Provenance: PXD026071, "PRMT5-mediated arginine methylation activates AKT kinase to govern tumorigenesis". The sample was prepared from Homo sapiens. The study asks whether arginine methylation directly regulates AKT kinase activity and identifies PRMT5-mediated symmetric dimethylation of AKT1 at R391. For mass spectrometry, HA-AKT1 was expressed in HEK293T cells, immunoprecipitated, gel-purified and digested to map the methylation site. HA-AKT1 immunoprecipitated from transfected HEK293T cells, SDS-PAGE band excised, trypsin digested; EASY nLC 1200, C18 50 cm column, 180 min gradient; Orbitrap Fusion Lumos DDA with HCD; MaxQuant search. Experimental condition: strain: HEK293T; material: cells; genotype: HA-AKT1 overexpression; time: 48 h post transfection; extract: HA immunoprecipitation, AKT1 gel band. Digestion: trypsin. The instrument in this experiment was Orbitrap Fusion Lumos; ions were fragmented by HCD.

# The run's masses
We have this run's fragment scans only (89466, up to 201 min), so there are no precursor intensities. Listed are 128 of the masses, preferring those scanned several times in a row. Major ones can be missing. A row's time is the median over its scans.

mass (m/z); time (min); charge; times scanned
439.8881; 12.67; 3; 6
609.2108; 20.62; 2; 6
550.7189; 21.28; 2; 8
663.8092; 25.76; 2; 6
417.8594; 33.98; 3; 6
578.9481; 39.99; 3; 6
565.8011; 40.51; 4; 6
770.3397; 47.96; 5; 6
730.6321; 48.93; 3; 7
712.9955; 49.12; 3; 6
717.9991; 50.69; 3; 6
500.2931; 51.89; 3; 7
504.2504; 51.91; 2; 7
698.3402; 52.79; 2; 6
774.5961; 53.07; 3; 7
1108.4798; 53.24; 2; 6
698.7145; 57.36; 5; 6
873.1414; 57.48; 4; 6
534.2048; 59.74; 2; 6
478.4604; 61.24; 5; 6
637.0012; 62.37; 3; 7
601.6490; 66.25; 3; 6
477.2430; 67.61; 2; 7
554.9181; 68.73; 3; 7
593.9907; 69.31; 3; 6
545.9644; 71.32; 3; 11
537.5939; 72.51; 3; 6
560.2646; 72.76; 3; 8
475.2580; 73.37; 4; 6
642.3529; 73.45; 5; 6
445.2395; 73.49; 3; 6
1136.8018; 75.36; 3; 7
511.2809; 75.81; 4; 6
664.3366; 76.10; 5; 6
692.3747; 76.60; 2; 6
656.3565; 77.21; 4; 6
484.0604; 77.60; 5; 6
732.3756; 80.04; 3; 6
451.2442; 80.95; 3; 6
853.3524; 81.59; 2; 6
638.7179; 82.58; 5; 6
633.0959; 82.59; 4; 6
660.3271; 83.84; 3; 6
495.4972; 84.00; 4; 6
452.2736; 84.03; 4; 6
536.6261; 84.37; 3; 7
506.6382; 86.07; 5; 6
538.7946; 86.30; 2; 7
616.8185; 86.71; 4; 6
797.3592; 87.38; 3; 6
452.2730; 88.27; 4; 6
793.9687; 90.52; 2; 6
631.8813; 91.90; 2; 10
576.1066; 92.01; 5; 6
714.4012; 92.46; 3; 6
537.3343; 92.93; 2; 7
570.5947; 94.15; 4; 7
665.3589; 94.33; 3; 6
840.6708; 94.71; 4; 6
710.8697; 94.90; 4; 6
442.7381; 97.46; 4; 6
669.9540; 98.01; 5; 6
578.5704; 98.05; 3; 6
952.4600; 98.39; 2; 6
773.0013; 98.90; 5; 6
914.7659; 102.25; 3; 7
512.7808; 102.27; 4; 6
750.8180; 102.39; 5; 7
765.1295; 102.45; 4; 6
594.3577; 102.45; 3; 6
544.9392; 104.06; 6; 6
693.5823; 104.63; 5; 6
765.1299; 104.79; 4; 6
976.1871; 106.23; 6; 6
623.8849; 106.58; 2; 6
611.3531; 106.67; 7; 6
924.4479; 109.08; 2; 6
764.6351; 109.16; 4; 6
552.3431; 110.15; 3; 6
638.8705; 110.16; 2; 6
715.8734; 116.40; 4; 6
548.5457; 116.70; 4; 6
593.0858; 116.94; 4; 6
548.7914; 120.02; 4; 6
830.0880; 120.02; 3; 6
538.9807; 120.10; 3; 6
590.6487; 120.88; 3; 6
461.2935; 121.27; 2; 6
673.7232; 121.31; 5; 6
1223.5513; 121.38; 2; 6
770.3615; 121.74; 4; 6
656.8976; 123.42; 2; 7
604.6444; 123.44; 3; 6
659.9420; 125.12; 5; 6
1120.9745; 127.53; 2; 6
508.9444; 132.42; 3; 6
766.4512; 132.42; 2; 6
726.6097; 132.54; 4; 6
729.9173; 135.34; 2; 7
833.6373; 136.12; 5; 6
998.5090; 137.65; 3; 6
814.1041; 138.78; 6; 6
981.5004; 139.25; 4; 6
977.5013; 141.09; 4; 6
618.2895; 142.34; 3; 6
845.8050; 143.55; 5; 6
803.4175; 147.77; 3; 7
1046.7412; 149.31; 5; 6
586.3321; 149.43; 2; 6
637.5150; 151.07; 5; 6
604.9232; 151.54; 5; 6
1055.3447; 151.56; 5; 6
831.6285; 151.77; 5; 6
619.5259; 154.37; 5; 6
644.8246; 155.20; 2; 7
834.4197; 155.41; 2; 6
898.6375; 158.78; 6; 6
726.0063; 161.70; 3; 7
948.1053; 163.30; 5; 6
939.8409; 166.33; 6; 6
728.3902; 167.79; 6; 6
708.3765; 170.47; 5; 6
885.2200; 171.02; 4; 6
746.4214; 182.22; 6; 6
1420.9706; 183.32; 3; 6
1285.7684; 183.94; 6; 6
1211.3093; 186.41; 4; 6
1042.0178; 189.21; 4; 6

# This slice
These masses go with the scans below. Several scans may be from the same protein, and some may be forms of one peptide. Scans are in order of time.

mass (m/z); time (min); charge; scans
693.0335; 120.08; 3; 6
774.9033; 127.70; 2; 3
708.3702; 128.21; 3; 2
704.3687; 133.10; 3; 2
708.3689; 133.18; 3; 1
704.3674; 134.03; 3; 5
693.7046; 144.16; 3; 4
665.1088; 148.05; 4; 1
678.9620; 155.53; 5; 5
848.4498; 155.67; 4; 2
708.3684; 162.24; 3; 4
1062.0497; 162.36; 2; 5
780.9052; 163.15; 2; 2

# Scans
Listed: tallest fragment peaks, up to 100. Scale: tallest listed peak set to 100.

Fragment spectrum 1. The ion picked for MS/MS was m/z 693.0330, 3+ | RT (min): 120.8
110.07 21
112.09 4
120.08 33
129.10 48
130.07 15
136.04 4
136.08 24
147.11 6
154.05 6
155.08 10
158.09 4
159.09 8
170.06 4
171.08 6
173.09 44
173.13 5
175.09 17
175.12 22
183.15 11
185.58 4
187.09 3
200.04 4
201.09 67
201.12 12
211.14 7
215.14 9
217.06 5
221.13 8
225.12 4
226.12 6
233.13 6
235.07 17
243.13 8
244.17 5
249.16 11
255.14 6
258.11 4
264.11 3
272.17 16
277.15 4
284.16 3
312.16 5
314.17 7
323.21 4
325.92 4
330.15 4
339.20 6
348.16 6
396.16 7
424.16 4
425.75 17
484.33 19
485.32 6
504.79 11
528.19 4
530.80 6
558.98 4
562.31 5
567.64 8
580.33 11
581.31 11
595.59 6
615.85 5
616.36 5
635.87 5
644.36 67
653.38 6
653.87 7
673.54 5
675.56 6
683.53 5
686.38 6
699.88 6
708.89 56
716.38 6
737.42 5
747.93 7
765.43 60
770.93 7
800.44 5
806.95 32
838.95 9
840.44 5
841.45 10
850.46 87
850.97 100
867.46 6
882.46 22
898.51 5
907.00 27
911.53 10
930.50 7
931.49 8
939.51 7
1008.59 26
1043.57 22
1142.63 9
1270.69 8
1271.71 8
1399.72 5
Putative peptide: AEISM[+15.9949]LEGAVLD[-18.0106]IRYGVSR (prob. 0.90)
Source protein: Glutathione S-transferase class-mu 26 kDa isozyme (P08515, Schistosoma japonicum)
Matched peaks: 850.97 [y16-64(2+) M+1], 850.46 [y16-64(2+)], 201.09 [b2], 644.36 [y12(2+)], 765.43 [y14(2+)], 708.89 [y13(2+)], 173.09 [a2], 806.95 [y15-64(2+)], 136.08 [Imm-Y], 175.12 [y1], 882.46 [y16(2+)], 1043.57 [y9-17], 425.75 [y7(2+)], 581.31 [y5], 580.33 [y10(2+)], 838.95 [y15(2+)], 1142.63 [y10-17], 1271.71 [y12-17 M+1], 1270.69 [y12-17], 314.17 [b3], 930.50 [y17-17(2+)], 530.80 [y9(2+)], 348.16 [int. ISM[+15.9949]], 699.88 [y13-18(2+)], 615.85 [y11(2+)], 737.42 [y6], 158.09 [y1-17], 258.11 [int. EGA], 330.15 [int. ISM[+15.9949]-18], 112.09 [Imm-R-17]

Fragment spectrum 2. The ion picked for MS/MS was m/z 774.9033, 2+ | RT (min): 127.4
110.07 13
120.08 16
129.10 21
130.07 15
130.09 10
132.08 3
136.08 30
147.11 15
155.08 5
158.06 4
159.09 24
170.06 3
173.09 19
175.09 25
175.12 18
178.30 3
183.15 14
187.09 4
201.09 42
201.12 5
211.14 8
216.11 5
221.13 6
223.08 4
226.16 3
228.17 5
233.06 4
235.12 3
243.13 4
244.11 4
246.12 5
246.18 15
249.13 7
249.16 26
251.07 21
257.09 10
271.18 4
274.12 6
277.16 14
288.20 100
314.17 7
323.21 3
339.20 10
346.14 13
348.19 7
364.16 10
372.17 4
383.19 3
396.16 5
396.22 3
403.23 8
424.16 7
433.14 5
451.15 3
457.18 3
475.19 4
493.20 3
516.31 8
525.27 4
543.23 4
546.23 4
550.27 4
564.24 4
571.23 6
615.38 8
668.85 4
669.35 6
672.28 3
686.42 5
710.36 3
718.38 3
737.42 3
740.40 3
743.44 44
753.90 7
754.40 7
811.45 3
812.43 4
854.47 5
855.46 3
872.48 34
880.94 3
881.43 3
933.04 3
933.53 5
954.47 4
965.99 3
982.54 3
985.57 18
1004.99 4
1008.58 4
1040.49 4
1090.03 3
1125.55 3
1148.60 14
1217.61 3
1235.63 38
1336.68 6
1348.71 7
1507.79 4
Against scan 1, the neutral mass is about 528.29 Da lighter. The peaks in common include scan 1's b2, b3 and y1.
Putative peptide: AEISM[+31.9898]LEGAVLDIR (prob. 0.90)
Source protein: Glutathione S-transferase class-mu 26 kDa isozyme (P08515, Schistosoma japonicum)
Matched peaks: 288.20 [y2], 743.44 [y7], 201.09 [b2], 1235.63 [y11], 872.48 [y8], 251.07 [int. SM[+31.9898]], 173.09 [a2], 175.12 [y1], 985.57 [y9], 1148.60 [y10], 346.14 [int. ISM[+31.9898]-18], 364.16 [int. ISM[+31.9898]], 403.23 [y3], 615.38 [y5], 516.31 [y4], 314.17 [b3], 1348.71 [y12], 201.12 [int. IS], 686.42 [y6], 854.47 [y8-18], 233.06 [int. SM[+31.9898]-18], 243.13 [int. EI], 546.23 [b5-18], 271.18 [y2-17], 223.08 [int. SM[+31.9898]-28], 564.24 [b5], 493.20 [int. EISM[+31.9898]], 855.46 [y8-17], 383.19 [b4-18], 1217.61 [y11-18]

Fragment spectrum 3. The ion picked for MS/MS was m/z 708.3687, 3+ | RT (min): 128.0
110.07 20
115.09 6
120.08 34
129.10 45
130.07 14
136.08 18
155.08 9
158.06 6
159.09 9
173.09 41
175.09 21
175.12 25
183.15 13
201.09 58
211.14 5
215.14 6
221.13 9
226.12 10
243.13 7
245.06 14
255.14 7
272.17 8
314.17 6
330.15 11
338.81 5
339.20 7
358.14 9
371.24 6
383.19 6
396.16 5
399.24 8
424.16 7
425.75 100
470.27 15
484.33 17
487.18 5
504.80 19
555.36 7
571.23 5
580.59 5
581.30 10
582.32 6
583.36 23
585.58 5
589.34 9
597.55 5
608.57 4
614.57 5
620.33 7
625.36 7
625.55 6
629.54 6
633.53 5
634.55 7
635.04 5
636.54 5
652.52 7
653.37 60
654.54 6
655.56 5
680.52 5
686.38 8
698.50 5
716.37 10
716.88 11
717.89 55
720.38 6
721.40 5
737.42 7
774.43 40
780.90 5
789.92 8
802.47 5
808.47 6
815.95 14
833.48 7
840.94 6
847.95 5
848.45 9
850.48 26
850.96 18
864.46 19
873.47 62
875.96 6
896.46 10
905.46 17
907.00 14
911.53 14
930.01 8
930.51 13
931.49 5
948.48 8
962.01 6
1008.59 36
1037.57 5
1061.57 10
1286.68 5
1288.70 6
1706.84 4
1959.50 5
Compared with scan 1, this peptide measures about 46.01 Da heavier. Shared peaks include scan 1's b2, b3, y1, y5 and y7(2+). Shifted by that mass, divided by the ion's charge: that scan's y16(2+) to 905.46.
Putative peptide: AEIS[+27.9949]M[+15.9949]LEGAVLDIRYGVSR (prob. 0.90)
Source protein: Glutathione S-transferase class-mu 26 kDa isozyme (P08515, Schistosoma japonicum)
Matched peaks: 425.75 [y7(2+)], 873.47 [y16-64(2+)], 653.37 [y12(2+)], 201.09 [b2], 717.89 [y13(2+)], 173.09 [a2], 774.43 [y14(2+)], 175.12 [y1], 136.08 [Imm-Y], 905.46 [y16(2+)], 815.95 [y15-64(2+)], 930.51 [y17-64(2+) M+1], 581.30 [y5], 896.46 [y16-18(2+)], 1061.57 [y9-17], 589.34 [y10(2+)], 848.45 [y15(2+) M+1], 948.48 [y8-17], 930.01 [y17-64(2+)], 833.48 [y7-17], 314.17 [b3], 962.01 [y17(2+)], 720.38 [y6-17], 1288.70 [y12-17], 931.49 [b17(2+)], 847.95 [y15(2+)]

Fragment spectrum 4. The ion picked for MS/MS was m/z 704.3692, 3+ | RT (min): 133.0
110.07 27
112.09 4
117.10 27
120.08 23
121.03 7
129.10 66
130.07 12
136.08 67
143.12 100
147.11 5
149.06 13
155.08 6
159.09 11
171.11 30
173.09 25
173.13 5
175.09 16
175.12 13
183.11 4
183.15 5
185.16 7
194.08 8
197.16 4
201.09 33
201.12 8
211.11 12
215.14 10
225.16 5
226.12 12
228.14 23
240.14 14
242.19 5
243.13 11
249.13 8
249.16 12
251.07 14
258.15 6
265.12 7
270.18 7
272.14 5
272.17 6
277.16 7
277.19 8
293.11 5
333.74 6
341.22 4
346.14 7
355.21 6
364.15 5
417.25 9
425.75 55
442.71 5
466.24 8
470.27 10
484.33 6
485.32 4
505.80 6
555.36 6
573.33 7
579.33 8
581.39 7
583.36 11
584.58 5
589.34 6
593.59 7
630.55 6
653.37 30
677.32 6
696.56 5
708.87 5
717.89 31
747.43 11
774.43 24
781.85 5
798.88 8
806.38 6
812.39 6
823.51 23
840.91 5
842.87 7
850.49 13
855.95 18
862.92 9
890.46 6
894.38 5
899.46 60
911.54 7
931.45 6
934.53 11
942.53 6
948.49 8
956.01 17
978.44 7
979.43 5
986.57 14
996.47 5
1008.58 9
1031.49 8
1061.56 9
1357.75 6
Compared with scan 2, this peptide measures about 562.29 Da heavier. Shared peaks include scan 2's b2 and y1. Moved by the same mass: scan 2's y2 to 850.49 (y7 here).
Putative peptide: AEISM[+31.9898]LEGAVLDIRYGVSR (prob. 0.90)
Source protein: Glutathione S-transferase class-mu 26 kDa isozyme (P08515, Schistosoma japonicum)
Matched peaks: 136.08 [Imm-Y], 899.46 [y16(2+)], 425.75 [y7(2+)], 201.09 [b2], 717.89 [y13(2+)], 653.37 [y12(2+)], 173.09 [a2], 774.43 [y14(2+)], 228.14 [int. GAV], 855.95 [y15(2+)], 956.01 [y17(2+)], 175.12 [y1], 850.49 [y7], 948.49 [y8-17], 346.14 [int. ISM[+31.9898]-18], 677.32 [b6], 589.34 [y10(2+)], 890.46 [y16-18(2+)], 364.15 [int. ISM[+31.9898]], 112.09 [Imm-R-17]

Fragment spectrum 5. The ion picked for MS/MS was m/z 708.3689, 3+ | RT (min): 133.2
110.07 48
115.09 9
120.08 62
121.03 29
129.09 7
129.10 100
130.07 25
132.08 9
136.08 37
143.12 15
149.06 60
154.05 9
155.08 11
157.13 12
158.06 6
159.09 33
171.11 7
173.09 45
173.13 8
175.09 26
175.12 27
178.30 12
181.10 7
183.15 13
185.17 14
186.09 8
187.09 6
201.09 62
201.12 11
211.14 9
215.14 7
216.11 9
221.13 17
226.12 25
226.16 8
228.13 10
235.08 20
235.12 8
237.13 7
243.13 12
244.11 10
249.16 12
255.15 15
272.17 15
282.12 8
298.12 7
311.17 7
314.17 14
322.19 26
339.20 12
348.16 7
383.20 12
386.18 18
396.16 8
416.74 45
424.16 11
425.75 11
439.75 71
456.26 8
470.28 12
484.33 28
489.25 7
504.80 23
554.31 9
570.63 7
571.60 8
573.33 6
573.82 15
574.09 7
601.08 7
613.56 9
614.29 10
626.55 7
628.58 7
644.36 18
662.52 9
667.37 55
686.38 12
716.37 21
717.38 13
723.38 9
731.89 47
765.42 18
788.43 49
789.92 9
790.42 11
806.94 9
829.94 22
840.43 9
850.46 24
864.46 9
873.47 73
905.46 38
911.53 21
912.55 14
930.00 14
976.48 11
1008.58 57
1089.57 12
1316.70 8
Putative peptide: AEISM[+15.9949]LEGAVLDIRYGVS[+27.9949]R (prob. 0.35); something unlisted (prob. 0.65)
Source protein: Glutathione S-transferase class-mu 26 kDa isozyme (P08515, Schistosoma japonicum), if the peptide is right
Matched peaks: 873.47 [y16-64(2+)], 439.75 [y7(2+)], 201.09 [b2], 667.37 [y12(2+)], 788.43 [y14(2+)], 731.89 [y13(2+)], 173.09 [a2], 905.46 [y16(2+)], 136.08 [Imm-Y], 175.12 [y1], 314.17 [b3], 1089.57 [y9-17], 383.20 [y6(2+)], 976.48 [y8-17], 228.13 [int. GAV], 723.38 [y13-17(2+)], 1316.70 [y12-17], 348.16 [int. ISM[+15.9949]]

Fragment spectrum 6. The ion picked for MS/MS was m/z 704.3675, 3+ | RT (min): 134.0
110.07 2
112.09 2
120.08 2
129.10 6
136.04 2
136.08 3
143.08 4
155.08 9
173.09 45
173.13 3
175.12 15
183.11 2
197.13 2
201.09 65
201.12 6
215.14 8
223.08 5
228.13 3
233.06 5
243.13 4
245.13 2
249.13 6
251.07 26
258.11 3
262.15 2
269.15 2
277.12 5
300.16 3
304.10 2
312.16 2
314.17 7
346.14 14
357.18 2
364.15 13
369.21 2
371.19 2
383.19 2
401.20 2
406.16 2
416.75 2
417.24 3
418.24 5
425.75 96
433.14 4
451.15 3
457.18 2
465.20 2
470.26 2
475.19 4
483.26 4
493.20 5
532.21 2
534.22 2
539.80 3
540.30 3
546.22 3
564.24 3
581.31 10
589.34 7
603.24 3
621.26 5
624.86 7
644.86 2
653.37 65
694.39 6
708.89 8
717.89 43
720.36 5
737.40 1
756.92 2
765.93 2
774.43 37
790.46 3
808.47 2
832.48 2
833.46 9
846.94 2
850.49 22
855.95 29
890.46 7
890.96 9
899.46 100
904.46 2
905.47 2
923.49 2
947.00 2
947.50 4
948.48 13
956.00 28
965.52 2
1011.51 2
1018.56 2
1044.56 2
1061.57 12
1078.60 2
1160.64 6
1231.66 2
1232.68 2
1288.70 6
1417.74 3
The same precursor as scan 4. Recurring here: that scan's y7(2+), y10(2+), y12(2+), y13(2+), y14(2+), y15(2+), y16(2+) and y17(2+).
Putative peptide: AEISM[+31.9898]LEGAVLDIRYGVSR (prob. 0.90)
Source protein: Glutathione S-transferase class-mu 26 kDa isozyme (P08515, Schistosoma japonicum)
Matched peaks: 899.46 [y16(2+)], 425.75 [y7(2+)], 653.37 [y12(2+)], 201.09 [b2], 173.09 [a2], 717.89 [y13(2+)], 774.43 [y14(2+)], 855.95 [y15(2+)], 956.00 [y17(2+)], 251.07 [int. SM[+31.9898]], 850.49 [y7], 175.12 [y1], 346.14 [int. ISM[+31.9898]-18], 948.48 [y8-17], 364.15 [int. ISM[+31.9898]], 1061.57 [y9-17], 581.31 [y5], 890.96 [y16-18(2+) M+1], 833.46 [y7-17], 708.89 [y13-18(2+)], 215.14 [int. EI-28], 624.86 [y11(2+)], 589.34 [y10(2+)], 890.46 [y16-18(2+)], 314.17 [b3], 249.13 [int. M[+31.9898]L-28], 1288.70 [y12-17], 1160.64 [y10-17], 201.12 [int. IS], 233.06 [int. SM[+31.9898]-18], 418.24 [y4], 277.12 [int. M[+31.9898]L], 493.20 [int. EISM[+31.9898]], 223.08 [int. SM[+31.9898]-28], 243.13 [int. EI], 483.26 [y8(2+)], 947.50 [y8-18], 258.11 [int. EGA], 173.13 [int. IS-28], 540.30 [y9(2+) M+1], 228.13 [int. GAV], 1417.74 [y13-17], 564.24 [b5], 546.22 [b5-18], 136.08 [Imm-Y], 417.24 [y7-17(2+)], 539.80 [y9(2+)], 300.16 [int. LEG], 1078.60 [y9], 383.19 [b4-18], 401.20 [b4], 965.52 [y8], 371.19 [int. LEGA], 262.15 [y2], 183.11 [int. IS-18], 112.09 [Imm-R-17], 406.16 [int. M[+31.9898]LE], 245.13 [y2-17], 832.48 [y7-18], 1011.51 [y18-18(2+)], 846.94 [y15-18(2+)], 416.75 [y7-18(2+)], 357.18 [int. EGAV], 369.21 [y6(2+)], 947.00 [y17-18(2+)], 737.40 [y6]

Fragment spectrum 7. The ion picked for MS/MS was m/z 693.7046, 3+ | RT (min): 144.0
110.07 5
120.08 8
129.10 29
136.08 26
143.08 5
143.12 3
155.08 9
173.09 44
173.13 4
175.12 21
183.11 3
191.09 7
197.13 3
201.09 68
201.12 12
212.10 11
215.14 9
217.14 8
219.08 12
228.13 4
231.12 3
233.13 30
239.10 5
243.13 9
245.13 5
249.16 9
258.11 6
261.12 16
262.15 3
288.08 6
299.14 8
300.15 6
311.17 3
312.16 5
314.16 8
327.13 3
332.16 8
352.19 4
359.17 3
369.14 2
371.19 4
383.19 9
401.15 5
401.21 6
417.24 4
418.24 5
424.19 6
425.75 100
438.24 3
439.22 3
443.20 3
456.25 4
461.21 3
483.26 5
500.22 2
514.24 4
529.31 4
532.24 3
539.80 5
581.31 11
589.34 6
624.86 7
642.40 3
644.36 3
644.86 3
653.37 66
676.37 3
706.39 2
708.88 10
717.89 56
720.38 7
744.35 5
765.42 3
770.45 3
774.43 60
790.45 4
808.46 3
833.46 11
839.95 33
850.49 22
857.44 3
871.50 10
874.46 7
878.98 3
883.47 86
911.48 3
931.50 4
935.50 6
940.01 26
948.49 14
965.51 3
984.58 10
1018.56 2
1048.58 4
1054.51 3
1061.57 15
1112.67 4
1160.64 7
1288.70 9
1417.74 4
Against scan 6, this peptide measures about 31.99 Da lighter. Recurring here: that scan's y8, y8(2+), y9(2+), y10(2+), y11(2+), y12(2+), y13(2+) and y14(2+). Moved by the same mass, divided by the ion's charge: scan 6's b5 to 532.24, y15(2+) to 839.95, y16(2+) to 883.47, y17(2+) to 940.01.
Putative peptide: AEISMLEGAVLDIRYGVSR (prob. 0.99)
Source protein: Glutathione S-transferase class-mu 26 kDa isozyme (P08515, Schistosoma japonicum)
Matched peaks: 425.75 [y7(2+)], 883.47 [y16(2+)], 201.09 [b2], 653.37 [y12(2+)], 774.43 [y14(2+)], 717.89 [y13(2+)], 173.09 [a2], 839.95 [y15(2+)], 940.01 [y17(2+)], 136.08 [Imm-Y], 850.49 [y7], 175.12 [y1], 1061.57 [y9-17], 948.49 [y8-17], 201.12 [int. IS], 219.08 [int. SM], 581.31 [y5], 833.46 [y7-17], 708.88 [y13-18(2+)], 383.19 [b4-18], 215.14 [int. EI-28], 1288.70 [y12-17], 243.13 [int. EI], 332.16 [int. ISM], 874.46 [y16-18(2+)], 624.86 [y11(2+)], 1160.64 [y10-17], 191.09 [int. SM-28], 720.38 [y6-17], 300.15 [int. LEG], 589.34 [y10(2+)], 258.11 [int. EGA], 401.21 [b4], 483.26 [y8(2+)], 539.80 [y9(2+)], 418.24 [y4], 931.50 [y17-17(2+)], 173.13 [int. IS-28], 1417.74 [y13-17], 371.19 [int. LEGA], 514.24 [b5-18], 228.13 [int. GAV], 765.42 [y14-18(2+)], 461.21 [int. EISM], 532.24 [b5], 965.51 [y8], 183.11 [int. IS-18], 262.15 [y2], 644.86 [y12-17(2+)], 644.36 [y12-18(2+)]

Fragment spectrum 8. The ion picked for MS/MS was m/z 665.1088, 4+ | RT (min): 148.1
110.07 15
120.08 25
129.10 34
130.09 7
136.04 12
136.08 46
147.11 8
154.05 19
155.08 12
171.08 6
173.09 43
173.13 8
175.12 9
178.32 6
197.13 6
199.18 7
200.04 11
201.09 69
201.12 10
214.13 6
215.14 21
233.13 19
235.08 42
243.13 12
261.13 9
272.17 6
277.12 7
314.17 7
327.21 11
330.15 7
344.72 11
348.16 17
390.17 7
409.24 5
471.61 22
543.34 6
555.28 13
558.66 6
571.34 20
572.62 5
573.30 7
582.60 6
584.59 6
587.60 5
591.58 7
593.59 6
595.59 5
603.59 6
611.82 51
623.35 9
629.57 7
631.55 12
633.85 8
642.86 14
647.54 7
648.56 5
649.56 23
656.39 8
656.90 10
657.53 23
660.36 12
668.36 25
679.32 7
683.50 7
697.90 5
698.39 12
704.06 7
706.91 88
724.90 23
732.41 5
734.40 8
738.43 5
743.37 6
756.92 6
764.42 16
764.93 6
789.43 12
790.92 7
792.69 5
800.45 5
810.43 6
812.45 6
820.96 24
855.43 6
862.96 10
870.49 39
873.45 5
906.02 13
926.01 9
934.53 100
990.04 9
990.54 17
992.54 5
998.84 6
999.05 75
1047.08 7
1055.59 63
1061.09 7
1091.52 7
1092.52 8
Compared with scan 1, the neutral mass is about 580.33 Da heavier. Recurring here: scan 1's b2 and b3. Moved by the same mass, divided by the ion's charge: scan 1's y9(2+) to 820.96 (y14(2+) here), y10(2+) to 870.49 (y15(2+) here), y11(2+) to 906.02 (y16(2+) here), y12(2+) to 934.53 (y17(2+) here), y13(2+) to 999.05 (y18(2+) here).
Putative peptide: AEISM[+15.9949]LEGAVLDIRYGVSRIAYSK (prob. 0.90)
Source protein: Glutathione S-transferase class-mu 26 kDa isozyme (P08515, Schistosoma japonicum)
Matched peaks: 934.53 [y17(2+)], 706.91 [y12(2+)], 999.05 [y18(2+)], 201.09 [b2], 1055.59 [y19(2+)], 136.08 [Imm-Y], 173.09 [a2], 235.08 [int. SM[+15.9949]], 870.49 [y15(2+)], 129.10 [y1-18], 820.96 [y14(2+)], 471.61 [y12(3+)], 215.14 [int. EI-28], 233.13 [int. M[+15.9949]L-28], 348.16 [int. ISM[+15.9949]], 990.54 [y18-17(2+)], 764.42 [y13(2+)], 906.02 [y16(2+)], 698.39 [y12-17(2+)], 243.13 [int. EI], 201.12 [int. IS], 926.01 [y17-17(2+)], 261.13 [int. M[+15.9949]L], 990.04 [y18-18(2+)], 623.35 [y17(3+)], 147.11 [y1], 173.13 [int. IS-28], 330.15 [int. ISM[+15.9949]-18], 314.17 [b3], 704.06 [y19(3+)], 1047.08 [y19-17(2+)], 130.09 [y1-17], 812.45 [y14-17(2+)], 697.90 [y12-18(2+)]

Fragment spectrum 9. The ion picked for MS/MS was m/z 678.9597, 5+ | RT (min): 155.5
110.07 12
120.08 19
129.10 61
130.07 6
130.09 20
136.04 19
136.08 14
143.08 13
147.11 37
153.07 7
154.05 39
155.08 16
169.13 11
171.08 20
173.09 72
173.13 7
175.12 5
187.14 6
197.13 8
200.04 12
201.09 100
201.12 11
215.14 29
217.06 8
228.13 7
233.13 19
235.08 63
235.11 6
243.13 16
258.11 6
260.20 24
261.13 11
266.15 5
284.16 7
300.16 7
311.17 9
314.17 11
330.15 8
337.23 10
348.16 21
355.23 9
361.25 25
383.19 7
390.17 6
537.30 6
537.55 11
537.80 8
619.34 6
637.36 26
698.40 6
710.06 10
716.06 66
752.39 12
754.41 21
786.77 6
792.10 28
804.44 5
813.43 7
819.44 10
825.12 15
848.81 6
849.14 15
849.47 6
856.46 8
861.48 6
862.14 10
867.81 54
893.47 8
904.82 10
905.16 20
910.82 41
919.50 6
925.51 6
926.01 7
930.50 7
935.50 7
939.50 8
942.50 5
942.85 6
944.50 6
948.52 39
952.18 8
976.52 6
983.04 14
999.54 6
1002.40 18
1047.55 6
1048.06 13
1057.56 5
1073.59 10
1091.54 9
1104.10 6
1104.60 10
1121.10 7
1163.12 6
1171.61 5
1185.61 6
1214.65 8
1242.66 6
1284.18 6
Against scan 8, the neutral mass is about 733.36 Da heavier. Recurring here: that scan's b2, b3 and y1. Moved by the same mass, divided by the ion's charge: that scan's y12(2+) to 1073.59 (y18(2+) here), y12(3+) to 716.06 (y18(3+) here), y17(3+) to 867.81 (y23(3+) here), y19(3+) to 948.52 (y25(3+) here).
Putative peptide: AEISM[+15.9949]LEGAVLDIRYGVSRIAYSKDFETLK (prob. 0.99)
Source protein: Glutathione S-transferase class-mu 26 kDa isozyme (P08515, Schistosoma japonicum)
Matched peaks: 201.09 [b2], 173.09 [a2], 716.06 [y18(3+)], 235.08 [int. SM[+15.9949]], 129.10 [y1-18], 867.81 [y23(3+)], 910.82 [y24(3+)], 948.52 [y25(3+)], 147.11 [y1], 215.14 [int. TL], 792.10 [y20(3+)], 637.36 [y5], 361.25 [y3], 260.20 [y2], 348.16 [int. ISM[+15.9949]], 754.41 [b21(3+)], 130.09 [y1-17], 120.08 [Imm-F], 233.13 [int. M[+15.9949]L-28], 243.13 [int. EI], 825.12 [y21(3+)], 849.14 [y22(3+) M+1], 136.08 [Imm-Y], 752.39 [y6], 201.12 [int. IS], 261.13 [int. M[+15.9949]L], 314.17 [b3], 1073.59 [y18(2+)], 330.15 [int. ISM[+15.9949]-18], 217.06 [int. SM[+15.9949]-18], 197.13 [int. TL-18], 173.13 [int. IS-28], 228.13 [int. GAV], 383.19 [b4-18], 300.16 [int. LEG], 390.17 [int. M[+15.9949]LE], 258.11 [int. EGA], 848.81 [y22(3+)], 235.11 [int. AY], 619.34 [y5-18], 187.14 [int. TL-28]

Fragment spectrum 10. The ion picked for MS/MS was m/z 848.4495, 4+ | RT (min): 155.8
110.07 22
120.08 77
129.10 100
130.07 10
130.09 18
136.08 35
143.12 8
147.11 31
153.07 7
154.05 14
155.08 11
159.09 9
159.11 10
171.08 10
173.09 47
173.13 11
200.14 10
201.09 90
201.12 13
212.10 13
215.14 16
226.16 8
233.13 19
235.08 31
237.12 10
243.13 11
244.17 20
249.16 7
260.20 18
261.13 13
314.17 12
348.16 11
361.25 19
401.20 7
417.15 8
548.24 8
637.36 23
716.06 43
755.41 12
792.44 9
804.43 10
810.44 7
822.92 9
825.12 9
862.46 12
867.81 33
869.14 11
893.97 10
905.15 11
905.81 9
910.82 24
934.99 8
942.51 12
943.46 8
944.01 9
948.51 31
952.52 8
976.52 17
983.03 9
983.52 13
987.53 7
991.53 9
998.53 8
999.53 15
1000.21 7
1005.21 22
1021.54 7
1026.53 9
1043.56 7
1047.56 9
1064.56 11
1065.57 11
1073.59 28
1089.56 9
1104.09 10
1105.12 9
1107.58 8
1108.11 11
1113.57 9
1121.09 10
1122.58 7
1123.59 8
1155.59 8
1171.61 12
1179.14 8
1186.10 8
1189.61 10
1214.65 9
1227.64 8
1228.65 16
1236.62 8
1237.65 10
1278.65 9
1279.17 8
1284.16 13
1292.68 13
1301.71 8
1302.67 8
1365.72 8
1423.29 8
The same neutral mass as scan 9, in a different charge state and at about the same time. The peaks in common include scan 9's y3, y5, y18(2+), y18(3+), y21(3+), y23(3+), y24(3+) and y25(3+).
Putative peptide: AEISM[+15.9949]LEGAVLDIRYGVSRIAYSKDFETLK (prob. 0.90)
Source protein: Glutathione S-transferase class-mu 26 kDa isozyme (P08515, Schistosoma japonicum)
Matched peaks: 129.10 [y1-18], 201.09 [b2], 120.08 [Imm-F], 173.09 [a2], 716.06 [y18(3+)], 136.08 [Imm-Y], 867.81 [y23(3+)], 147.11 [y1], 948.51 [y25(3+)], 235.08 [int. SM[+15.9949]], 1073.59 [y18(2+)], 910.82 [y24(3+)], 637.36 [y5], 361.25 [y3], 233.13 [int. M[+15.9949]L-28], 130.09 [y1-17], 260.20 [y2], 215.14 [int. TL], 1228.65 [y21-17(2+)], 261.13 [int. M[+15.9949]L], 201.12 [int. IS], 314.17 [b3], 173.13 [int. IS-28], 243.13 [int. EI], 348.16 [int. ISM[+15.9949]], 1026.53 [y27(3+)], 825.12 [y21(3+)], 1179.14 [y20-17(2+)], 548.24 [b5], 1365.72 [y24(2+)], 1122.58 [b21-17(2+)], 401.20 [b4]

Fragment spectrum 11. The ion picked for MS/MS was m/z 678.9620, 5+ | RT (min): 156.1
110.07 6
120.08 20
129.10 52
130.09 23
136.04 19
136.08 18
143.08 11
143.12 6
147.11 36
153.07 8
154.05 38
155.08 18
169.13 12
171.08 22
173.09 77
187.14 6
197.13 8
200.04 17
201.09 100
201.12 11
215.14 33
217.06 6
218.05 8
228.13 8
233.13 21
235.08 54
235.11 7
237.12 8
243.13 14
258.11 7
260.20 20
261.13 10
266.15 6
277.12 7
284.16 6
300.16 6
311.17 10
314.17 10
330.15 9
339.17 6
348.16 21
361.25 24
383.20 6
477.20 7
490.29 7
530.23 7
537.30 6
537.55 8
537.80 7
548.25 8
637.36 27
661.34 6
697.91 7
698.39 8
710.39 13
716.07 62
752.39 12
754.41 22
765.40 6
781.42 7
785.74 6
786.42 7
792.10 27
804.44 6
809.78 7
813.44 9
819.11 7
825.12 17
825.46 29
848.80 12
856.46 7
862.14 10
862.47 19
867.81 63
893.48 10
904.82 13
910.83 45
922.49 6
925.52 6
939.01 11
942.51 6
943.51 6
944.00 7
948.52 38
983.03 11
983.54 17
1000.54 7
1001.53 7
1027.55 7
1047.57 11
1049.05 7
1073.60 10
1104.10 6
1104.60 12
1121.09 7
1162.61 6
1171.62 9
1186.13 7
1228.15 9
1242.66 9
The same neutral mass as scan 10, in a different charge state and at about the same time. The peaks in common include scan 10's y3, y5, y18(2+), y18(3+), y21(3+), y23(3+), y24(3+) and y25(3+).
Putative peptide: AEISM[+15.9949]LEGAVLDIRYGVSRIAYSKDFETLK (prob. 0.99)
Source protein: Glutathione S-transferase class-mu 26 kDa isozyme (P08515, Schistosoma japonicum)
Matched peaks: 201.09 [b2], 173.09 [a2], 867.81 [y23(3+)], 716.07 [y18(3+)], 235.08 [int. SM[+15.9949]], 129.10 [y1-18], 910.83 [y24(3+)], 948.52 [y25(3+)], 147.11 [y1], 215.14 [int. TL], 825.46 [y21(3+) M+1], 637.36 [y5], 792.10 [y20(3+)], 361.25 [y3], 130.09 [y1-17], 754.41 [b21(3+)], 348.16 [int. ISM[+15.9949]], 233.13 [int. M[+15.9949]L-28], 260.20 [y2], 120.08 [Imm-F], 862.47 [y7-18], 136.08 [Imm-Y], 825.12 [y21(3+)], 243.13 [int. EI], 848.80 [y22(3+)], 752.39 [y6], 201.12 [int. IS], 939.01 [y16(2+)], 314.17 [b3], 1073.60 [y18(2+)], 261.13 [int. M[+15.9949]L], 330.15 [int. ISM[+15.9949]-18], 197.13 [int. TL-18], 548.25 [b5], 228.13 [int. GAV], 258.11 [int. EGA], 277.12 [int. FE], 490.29 [y4], 530.23 [b5-18], 477.20 [int. EISM[+15.9949]], 235.11 [int. AY], 300.16 [int. LEG], 217.06 [int. SM[+15.9949]-18], 383.20 [b4-18], 187.14 [int. TL-28]

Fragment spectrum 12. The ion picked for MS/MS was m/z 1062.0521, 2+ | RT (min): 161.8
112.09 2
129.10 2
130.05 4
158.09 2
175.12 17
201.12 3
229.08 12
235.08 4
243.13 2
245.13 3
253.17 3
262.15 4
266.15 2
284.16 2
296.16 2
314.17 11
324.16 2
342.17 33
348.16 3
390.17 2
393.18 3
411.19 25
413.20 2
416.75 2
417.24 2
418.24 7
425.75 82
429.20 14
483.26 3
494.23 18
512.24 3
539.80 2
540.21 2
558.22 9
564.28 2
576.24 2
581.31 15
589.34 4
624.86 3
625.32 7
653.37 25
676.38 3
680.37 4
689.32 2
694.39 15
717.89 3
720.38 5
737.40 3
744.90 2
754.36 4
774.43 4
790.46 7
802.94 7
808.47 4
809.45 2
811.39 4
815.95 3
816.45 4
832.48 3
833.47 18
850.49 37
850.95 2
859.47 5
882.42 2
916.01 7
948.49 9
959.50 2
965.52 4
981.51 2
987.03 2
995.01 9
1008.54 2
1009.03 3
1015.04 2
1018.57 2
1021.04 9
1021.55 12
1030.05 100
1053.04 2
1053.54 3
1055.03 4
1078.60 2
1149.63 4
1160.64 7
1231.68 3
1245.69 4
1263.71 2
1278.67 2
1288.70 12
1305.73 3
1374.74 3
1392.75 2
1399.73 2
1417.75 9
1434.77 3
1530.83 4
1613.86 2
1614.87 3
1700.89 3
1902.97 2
Same neutral mass as scan 3, in a different charge state, but 34 min later. A modification may sit on another residue here, which would move the fragments between the two sites. Recurring here: that scan's y1, y5, y10(2+), y12(2+), y13(2+) and y14(2+).
Putative peptide: [+27.9949]-AEISM[+15.9949]LEGAVLDIRYGVSR (prob. 0.90)
Source protein: Glutathione S-transferase class-mu 26 kDa isozyme (P08515, Schistosoma japonicum)
Matched peaks: 1030.05 [p-64(2+)], 850.49 [y7], 342.17 [b3], 653.37 [y12(2+)], 411.19 [b4-18], 833.47 [y7-17], 175.12 [y1], 581.31 [y5], 429.20 [b4], 1288.70 [y12-17], 229.08 [b2], 314.17 [a3], 948.49 [y8-17], 1417.75 [y13-17], 558.22 [b5-18], 625.32 [b6-64], 418.24 [y4], 1160.64 [y10-17], 720.38 [y6-17], 774.43 [y14(2+)], 235.08 [int. SM[+15.9949]], 811.39 [b8-64], 1530.83 [y14-17], 262.15 [y2], 754.36 [b7-64], 589.34 [y10(2+)], 965.52 [y8], 1305.73 [y12], 1053.54 [p-17(2+)], 1231.68 [y11-17], 245.13 [y2-17], 832.48 [y7-18], 624.86 [y11(2+)], 512.24 [b5-64], 201.12 [int. IS], 717.89 [y13(2+)], 737.40 [y6], 1434.77 [y13], 348.16 [int. ISM[+15.9949]], 882.42 [b9-64], 1078.60 [y9], 112.09 [Imm-R-17], 1053.04 [p-18(2+)], 158.09 [y1-17], 564.28 [y5-17], 390.17 [int. M[+15.9949]LE], 689.32 [b6], 576.24 [b5], 539.80 [y9(2+)], 243.13 [int. EI], 324.16 [b3-18]

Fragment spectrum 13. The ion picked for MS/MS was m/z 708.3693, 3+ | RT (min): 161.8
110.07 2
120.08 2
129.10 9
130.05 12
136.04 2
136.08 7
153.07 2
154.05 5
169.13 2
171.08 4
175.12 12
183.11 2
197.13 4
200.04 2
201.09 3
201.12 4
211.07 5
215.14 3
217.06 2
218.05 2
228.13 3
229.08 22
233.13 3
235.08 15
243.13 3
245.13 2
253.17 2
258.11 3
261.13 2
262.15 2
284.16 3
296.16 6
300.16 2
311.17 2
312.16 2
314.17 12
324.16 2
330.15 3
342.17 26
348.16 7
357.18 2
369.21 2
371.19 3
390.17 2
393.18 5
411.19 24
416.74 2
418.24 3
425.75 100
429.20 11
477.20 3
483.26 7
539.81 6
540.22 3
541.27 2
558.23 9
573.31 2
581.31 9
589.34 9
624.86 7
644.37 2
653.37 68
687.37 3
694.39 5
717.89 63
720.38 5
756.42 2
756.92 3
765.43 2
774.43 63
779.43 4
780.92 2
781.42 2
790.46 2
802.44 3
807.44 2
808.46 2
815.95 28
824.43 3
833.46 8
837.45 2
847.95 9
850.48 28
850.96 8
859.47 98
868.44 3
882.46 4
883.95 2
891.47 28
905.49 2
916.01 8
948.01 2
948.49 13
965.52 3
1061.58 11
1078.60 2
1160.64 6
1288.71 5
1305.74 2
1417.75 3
The same precursor as scan 3, but 34 min later. A modification may sit on another residue here, which would move the fragments between the two sites. Shared peaks include that scan's y1, y5, y7(2+), y10(2+), y12(2+), y13(2+), y14(2+) and y15(2+).
Putative peptide: [+27.9949]-AEISM[+15.9949]LEGAVLDIRYGVSR (prob. 0.90)
Source protein: Glutathione S-transferase class-mu 26 kDa isozyme (P08515, Schistosoma japonicum)
Matched peaks: 425.75 [y7(2+)], 859.47 [y16-64(2+)], 653.37 [y12(2+)], 774.43 [y14(2+)], 717.89 [y13(2+)], 891.47 [y16(2+)], 815.95 [y15-64(2+)], 342.17 [b3], 411.19 [b4-18], 229.08 [b2], 235.08 [int. SM[+15.9949]], 948.49 [y8-17], 175.12 [y1], 314.17 [a3], 1061.58 [y9-17], 429.20 [b4], 558.23 [b5-18], 581.31 [y5], 847.95 [y15(2+)], 589.34 [y10(2+)], 833.46 [y7-17], 916.01 [y17-64(2+)], 624.86 [y11(2+)], 136.08 [Imm-Y], 483.26 [y8(2+)], 348.16 [int. ISM[+15.9949]], 539.81 [y9(2+)], 1160.64 [y10-17], 720.38 [y6-17], 1288.71 [y12-17], 211.07 [b2-18], 201.12 [int. IS], 882.46 [y16-18(2+)], 201.09 [a2], 258.11 [int. EGA], 233.13 [int. M[+15.9949]L-28], 215.14 [int. EI-28], 228.13 [int. GAV], 418.24 [y4], 477.20 [int. EISM[+15.9949]], 1417.75 [y13-17], 371.19 [int. LEGA], 330.15 [int. ISM[+15.9949]-18], 243.13 [int. EI], 965.52 [y8], 245.13 [y2-17], 416.74 [y7-18(2+)], 261.13 [int. M[+15.9949]L], 300.16 [int. LEG], 217.06 [int. SM[+15.9949]-18], 948.01 [y17(2+)], 357.18 [int. EGAV], 262.15 [y2], 765.43 [y14-18(2+)], 183.11 [int. IS-18], 390.17 [int. M[+15.9949]LE], 1078.60 [y9], 324.16 [b3-18], 1305.74 [y12], 369.21 [y6(2+)], 644.37 [y12-18(2+)]

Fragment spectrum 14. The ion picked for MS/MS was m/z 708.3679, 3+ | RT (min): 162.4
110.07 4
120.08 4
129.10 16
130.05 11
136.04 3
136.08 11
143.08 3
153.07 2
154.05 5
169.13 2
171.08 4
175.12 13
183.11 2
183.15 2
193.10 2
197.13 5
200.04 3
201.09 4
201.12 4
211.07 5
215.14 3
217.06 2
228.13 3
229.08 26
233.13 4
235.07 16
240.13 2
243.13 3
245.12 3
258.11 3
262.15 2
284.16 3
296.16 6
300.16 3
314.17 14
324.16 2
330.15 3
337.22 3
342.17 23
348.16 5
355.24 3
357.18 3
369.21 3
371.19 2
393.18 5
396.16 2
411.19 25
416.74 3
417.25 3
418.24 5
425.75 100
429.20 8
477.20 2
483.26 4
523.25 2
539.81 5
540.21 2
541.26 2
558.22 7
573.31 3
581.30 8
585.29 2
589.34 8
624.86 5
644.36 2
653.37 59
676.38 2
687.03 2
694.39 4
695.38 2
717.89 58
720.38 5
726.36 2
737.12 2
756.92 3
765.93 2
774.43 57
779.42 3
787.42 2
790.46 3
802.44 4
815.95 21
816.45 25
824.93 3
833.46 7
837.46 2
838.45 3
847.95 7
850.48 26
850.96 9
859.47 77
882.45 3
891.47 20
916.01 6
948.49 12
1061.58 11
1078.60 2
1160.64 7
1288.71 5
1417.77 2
Same precursor as scan 3, but 34 min later. A modification may sit on another residue here, which would move the fragments between the two sites. The peaks in common include scan 3's y1, y5, y7(2+), y10(2+), y12(2+), y13(2+), y14(2+) and y15(2+).
Putative peptide: [+27.9949]-AEISM[+15.9949]LEGAVLDIRYGVSR (prob. 0.90)
Source protein: Glutathione S-transferase class-mu 26 kDa isozyme (P08515, Schistosoma japonicum)
Matched peaks: 425.75 [y7(2+)], 859.47 [y16-64(2+)], 653.37 [y12(2+)], 717.89 [y13(2+)], 774.43 [y14(2+)], 229.08 [b2], 411.19 [b4-18], 816.45 [y15-64(2+) M+1], 342.17 [b3], 815.95 [y15-64(2+)], 891.47 [y16(2+)], 235.07 [int. SM[+15.9949]], 314.17 [a3], 175.12 [y1], 948.49 [y8-17], 1061.58 [y9-17], 136.08 [Imm-Y], 589.34 [y10(2+)], 581.30 [y5], 429.20 [b4], 558.22 [b5-18], 833.46 [y7-17], 1160.64 [y10-17], 847.95 [y15(2+)], 624.86 [y11(2+)], 720.38 [y6-17], 1288.71 [y12-17], 539.81 [y9(2+)], 211.07 [b2-18], 348.16 [int. ISM[+15.9949]], 418.24 [y4], 483.26 [y8(2+)], 201.12 [int. IS], 201.09 [a2], 228.13 [int. GAV], 243.13 [int. EI], 245.12 [y2-17], 300.16 [int. LEG], 357.18 [int. EGAV], 330.15 [int. ISM[+15.9949]-18], 416.74 [y7-18(2+)], 215.14 [int. EI-28], 882.45 [y16-18(2+)], 258.11 [int. EGA], 369.21 [y6(2+)], 371.19 [int. LEGA], 217.06 [int. SM[+15.9949]-18], 644.36 [y12-18(2+)], 324.16 [b3-18], 477.20 [int. EISM[+15.9949]], 262.15 [y2], 1078.60 [y9], 183.11 [int. IS-18], 687.03 [p-64(3+)]

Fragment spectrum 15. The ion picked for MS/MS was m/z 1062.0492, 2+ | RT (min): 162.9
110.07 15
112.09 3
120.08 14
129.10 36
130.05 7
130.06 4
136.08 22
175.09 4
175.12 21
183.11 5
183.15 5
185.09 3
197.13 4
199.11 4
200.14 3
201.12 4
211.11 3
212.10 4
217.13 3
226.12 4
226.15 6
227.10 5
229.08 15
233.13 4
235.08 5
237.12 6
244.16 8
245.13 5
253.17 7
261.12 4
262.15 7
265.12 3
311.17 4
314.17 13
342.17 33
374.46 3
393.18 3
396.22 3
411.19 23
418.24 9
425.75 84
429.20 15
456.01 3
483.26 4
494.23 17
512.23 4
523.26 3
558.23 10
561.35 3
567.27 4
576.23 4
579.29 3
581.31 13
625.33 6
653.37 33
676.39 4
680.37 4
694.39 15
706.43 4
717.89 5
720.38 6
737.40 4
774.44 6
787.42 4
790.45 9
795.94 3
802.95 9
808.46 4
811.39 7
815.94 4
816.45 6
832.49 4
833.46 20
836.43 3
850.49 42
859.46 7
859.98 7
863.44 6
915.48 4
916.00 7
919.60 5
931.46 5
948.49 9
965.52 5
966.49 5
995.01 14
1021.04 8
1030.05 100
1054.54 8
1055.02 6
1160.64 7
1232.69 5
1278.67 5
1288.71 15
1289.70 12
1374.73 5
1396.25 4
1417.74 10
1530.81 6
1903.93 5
The same neutral mass as scan 3, in a different charge state, but 35 min later. A modification may sit on another residue here, which would move the fragments between the two sites. Recurring here: that scan's y1, y5, y12(2+), y13(2+) and y14(2+).
Putative peptide: [+27.9949]-AEISM[+15.9949]LEGAVLDIRYGVSR (prob. 0.90)
Source protein: Glutathione S-transferase class-mu 26 kDa isozyme (P08515, Schistosoma japonicum)
Matched peaks: 1030.05 [p-64(2+)], 850.49 [y7], 653.37 [y12(2+)], 342.17 [b3], 411.19 [b4-18], 136.08 [Imm-Y], 175.12 [y1], 833.46 [y7-17], 429.20 [b4], 1288.71 [y12-17], 229.08 [b2], 314.17 [a3], 581.31 [y5], 558.23 [b5-18], 1417.74 [y13-17], 948.49 [y8-17], 418.24 [y4], 1160.64 [y10-17], 262.15 [y2], 1530.81 [y14-17], 774.44 [y14(2+)], 720.38 [y6-17], 966.49 [b18-17(2+)], 245.13 [y2-17], 965.52 [y8], 931.46 [b17(2+)], 717.89 [y13(2+)], 832.49 [y7-18], 737.40 [y6], 576.23 [b5], 112.09 [Imm-R-17]

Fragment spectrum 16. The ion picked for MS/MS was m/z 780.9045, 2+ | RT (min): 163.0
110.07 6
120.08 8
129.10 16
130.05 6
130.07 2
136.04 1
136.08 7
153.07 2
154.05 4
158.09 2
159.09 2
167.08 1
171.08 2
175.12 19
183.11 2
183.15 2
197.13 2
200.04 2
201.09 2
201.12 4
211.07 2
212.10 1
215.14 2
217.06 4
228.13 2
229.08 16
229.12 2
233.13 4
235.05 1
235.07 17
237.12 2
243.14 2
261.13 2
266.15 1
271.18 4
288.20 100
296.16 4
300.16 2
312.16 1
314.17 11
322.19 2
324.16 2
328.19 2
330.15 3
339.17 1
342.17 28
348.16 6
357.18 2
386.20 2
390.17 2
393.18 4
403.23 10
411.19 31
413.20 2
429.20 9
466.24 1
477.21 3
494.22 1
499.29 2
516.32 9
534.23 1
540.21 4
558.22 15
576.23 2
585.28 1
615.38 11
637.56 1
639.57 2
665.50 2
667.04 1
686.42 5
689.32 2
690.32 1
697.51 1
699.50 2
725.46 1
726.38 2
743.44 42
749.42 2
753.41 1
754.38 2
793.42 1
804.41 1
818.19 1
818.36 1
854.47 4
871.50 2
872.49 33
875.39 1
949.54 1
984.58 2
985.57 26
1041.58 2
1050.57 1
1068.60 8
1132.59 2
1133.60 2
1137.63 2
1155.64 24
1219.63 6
Compared with scan 14, this peptide measures about 562.29 Da lighter. The peaks in common include that scan's b2, b3, b4 and y1. Shifted by that mass: that scan's y9 to 516.32 (y4 here).
Putative peptide: [+27.9949]-AEISM[+15.9949]LEGAVLDIR (prob. 0.85); something unlisted (prob. 0.15)
Source protein: Glutathione S-transferase class-mu 26 kDa isozyme (P08515, Schistosoma japonicum)
Matched peaks: 288.20 [y2], 743.44 [y7], 872.49 [y8], 411.19 [b4-18], 342.17 [b3], 985.57 [y9], 1155.64 [y11-64], 175.12 [y1], 235.07 [int. SM[+15.9949]], 229.08 [b2], 558.22 [b5-18], 314.17 [a3], 615.38 [y5], 403.23 [y3], 429.20 [b4], 516.32 [y4], 1068.60 [y10-64], 348.16 [int. ISM[+15.9949]], 1219.63 [y11], 686.42 [y6], 233.13 [int. M[+15.9949]L-28], 201.12 [int. IS], 271.18 [y2-17], 217.06 [int. SM[+15.9949]-18], 854.47 [y8-18], 477.21 [int. EISM[+15.9949]], 330.15 [int. ISM[+15.9949]-18], 689.32 [b6], 386.20 [y3-17], 576.23 [b5], 390.17 [int. M[+15.9949]LE], 261.13 [int. M[+15.9949]L], 228.13 [int. GAV], 201.09 [a2], 499.29 [y4-17], 324.16 [b3-18], 158.09 [y1-17], 328.19 [int. VLD], 229.12 [int. LD], 183.11 [int. IS-18], 243.14 [int. EI], 211.07 [b2-18], 357.18 [int. EGAV], 215.14 [int. EI-28], 300.16 [int. LEG], 818.36 [b7]

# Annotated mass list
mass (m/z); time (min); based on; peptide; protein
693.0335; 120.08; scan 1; AEISM[+15.9949]LEGAVLD[-18.0106]IRYGVSR; Glutathione S-transferase class-mu 26 kDa isozyme (P08515)
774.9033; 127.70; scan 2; AEISM[+31.9898]LEGAVLDIR; Glutathione S-transferase class-mu 26 kDa isozyme (P08515)
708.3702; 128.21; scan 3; AEIS[+27.9949]M[+15.9949]LEGAVLDIRYGVSR; Glutathione S-transferase class-mu 26 kDa isozyme (P08515)
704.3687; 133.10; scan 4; AEISM[+31.9898]LEGAVLDIRYGVSR; Glutathione S-transferase class-mu 26 kDa isozyme (P08515)
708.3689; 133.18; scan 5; AEISM[+15.9949]LEGAVLDIRYGVS[+27.9949]R (only a guess); Glutathione S-transferase class-mu 26 kDa isozyme (P08515), if the peptide is right
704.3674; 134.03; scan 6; AEISM[+31.9898]LEGAVLDIRYGVSR; Glutathione S-transferase class-mu 26 kDa isozyme (P08515)
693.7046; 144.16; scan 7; AEISMLEGAVLDIRYGVSR; Glutathione S-transferase class-mu 26 kDa isozyme (P08515)
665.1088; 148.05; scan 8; AEISM[+15.9949]LEGAVLDIRYGVSRIAYSK; Glutathione S-transferase class-mu 26 kDa isozyme (P08515)
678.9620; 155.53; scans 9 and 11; AEISM[+15.9949]LEGAVLDIRYGVSRIAYSKDFETLK; Glutathione S-transferase class-mu 26 kDa isozyme (P08515)
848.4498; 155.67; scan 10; AEISM[+15.9949]LEGAVLDIRYGVSRIAYSKDFETLK; Glutathione S-transferase class-mu 26 kDa isozyme (P08515)
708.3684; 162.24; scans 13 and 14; [+27.9949]-AEISM[+15.9949]LEGAVLDIRYGVSR; Glutathione S-transferase class-mu 26 kDa isozyme (P08515)
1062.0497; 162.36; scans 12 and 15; [+27.9949]-AEISM[+15.9949]LEGAVLDIRYGVSR; Glutathione S-transferase class-mu 26 kDa isozyme (P08515)
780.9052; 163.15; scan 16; [+27.9949]-AEISM[+15.9949]LEGAVLDIR; Glutathione S-transferase class-mu 26 kDa isozyme (P08515)

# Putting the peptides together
- Scans 1, 2, 3, 4, 6, 7, 8, 9, 10, 11, 12, 13, 14, 15 and 16: 4 peptides of Glutathione S-transferase class-mu 26 kDa isozyme (P08515, Schistosoma japonicum). These scans cover residues 90-119 of its 218 residues. Scan 5 may belong here too.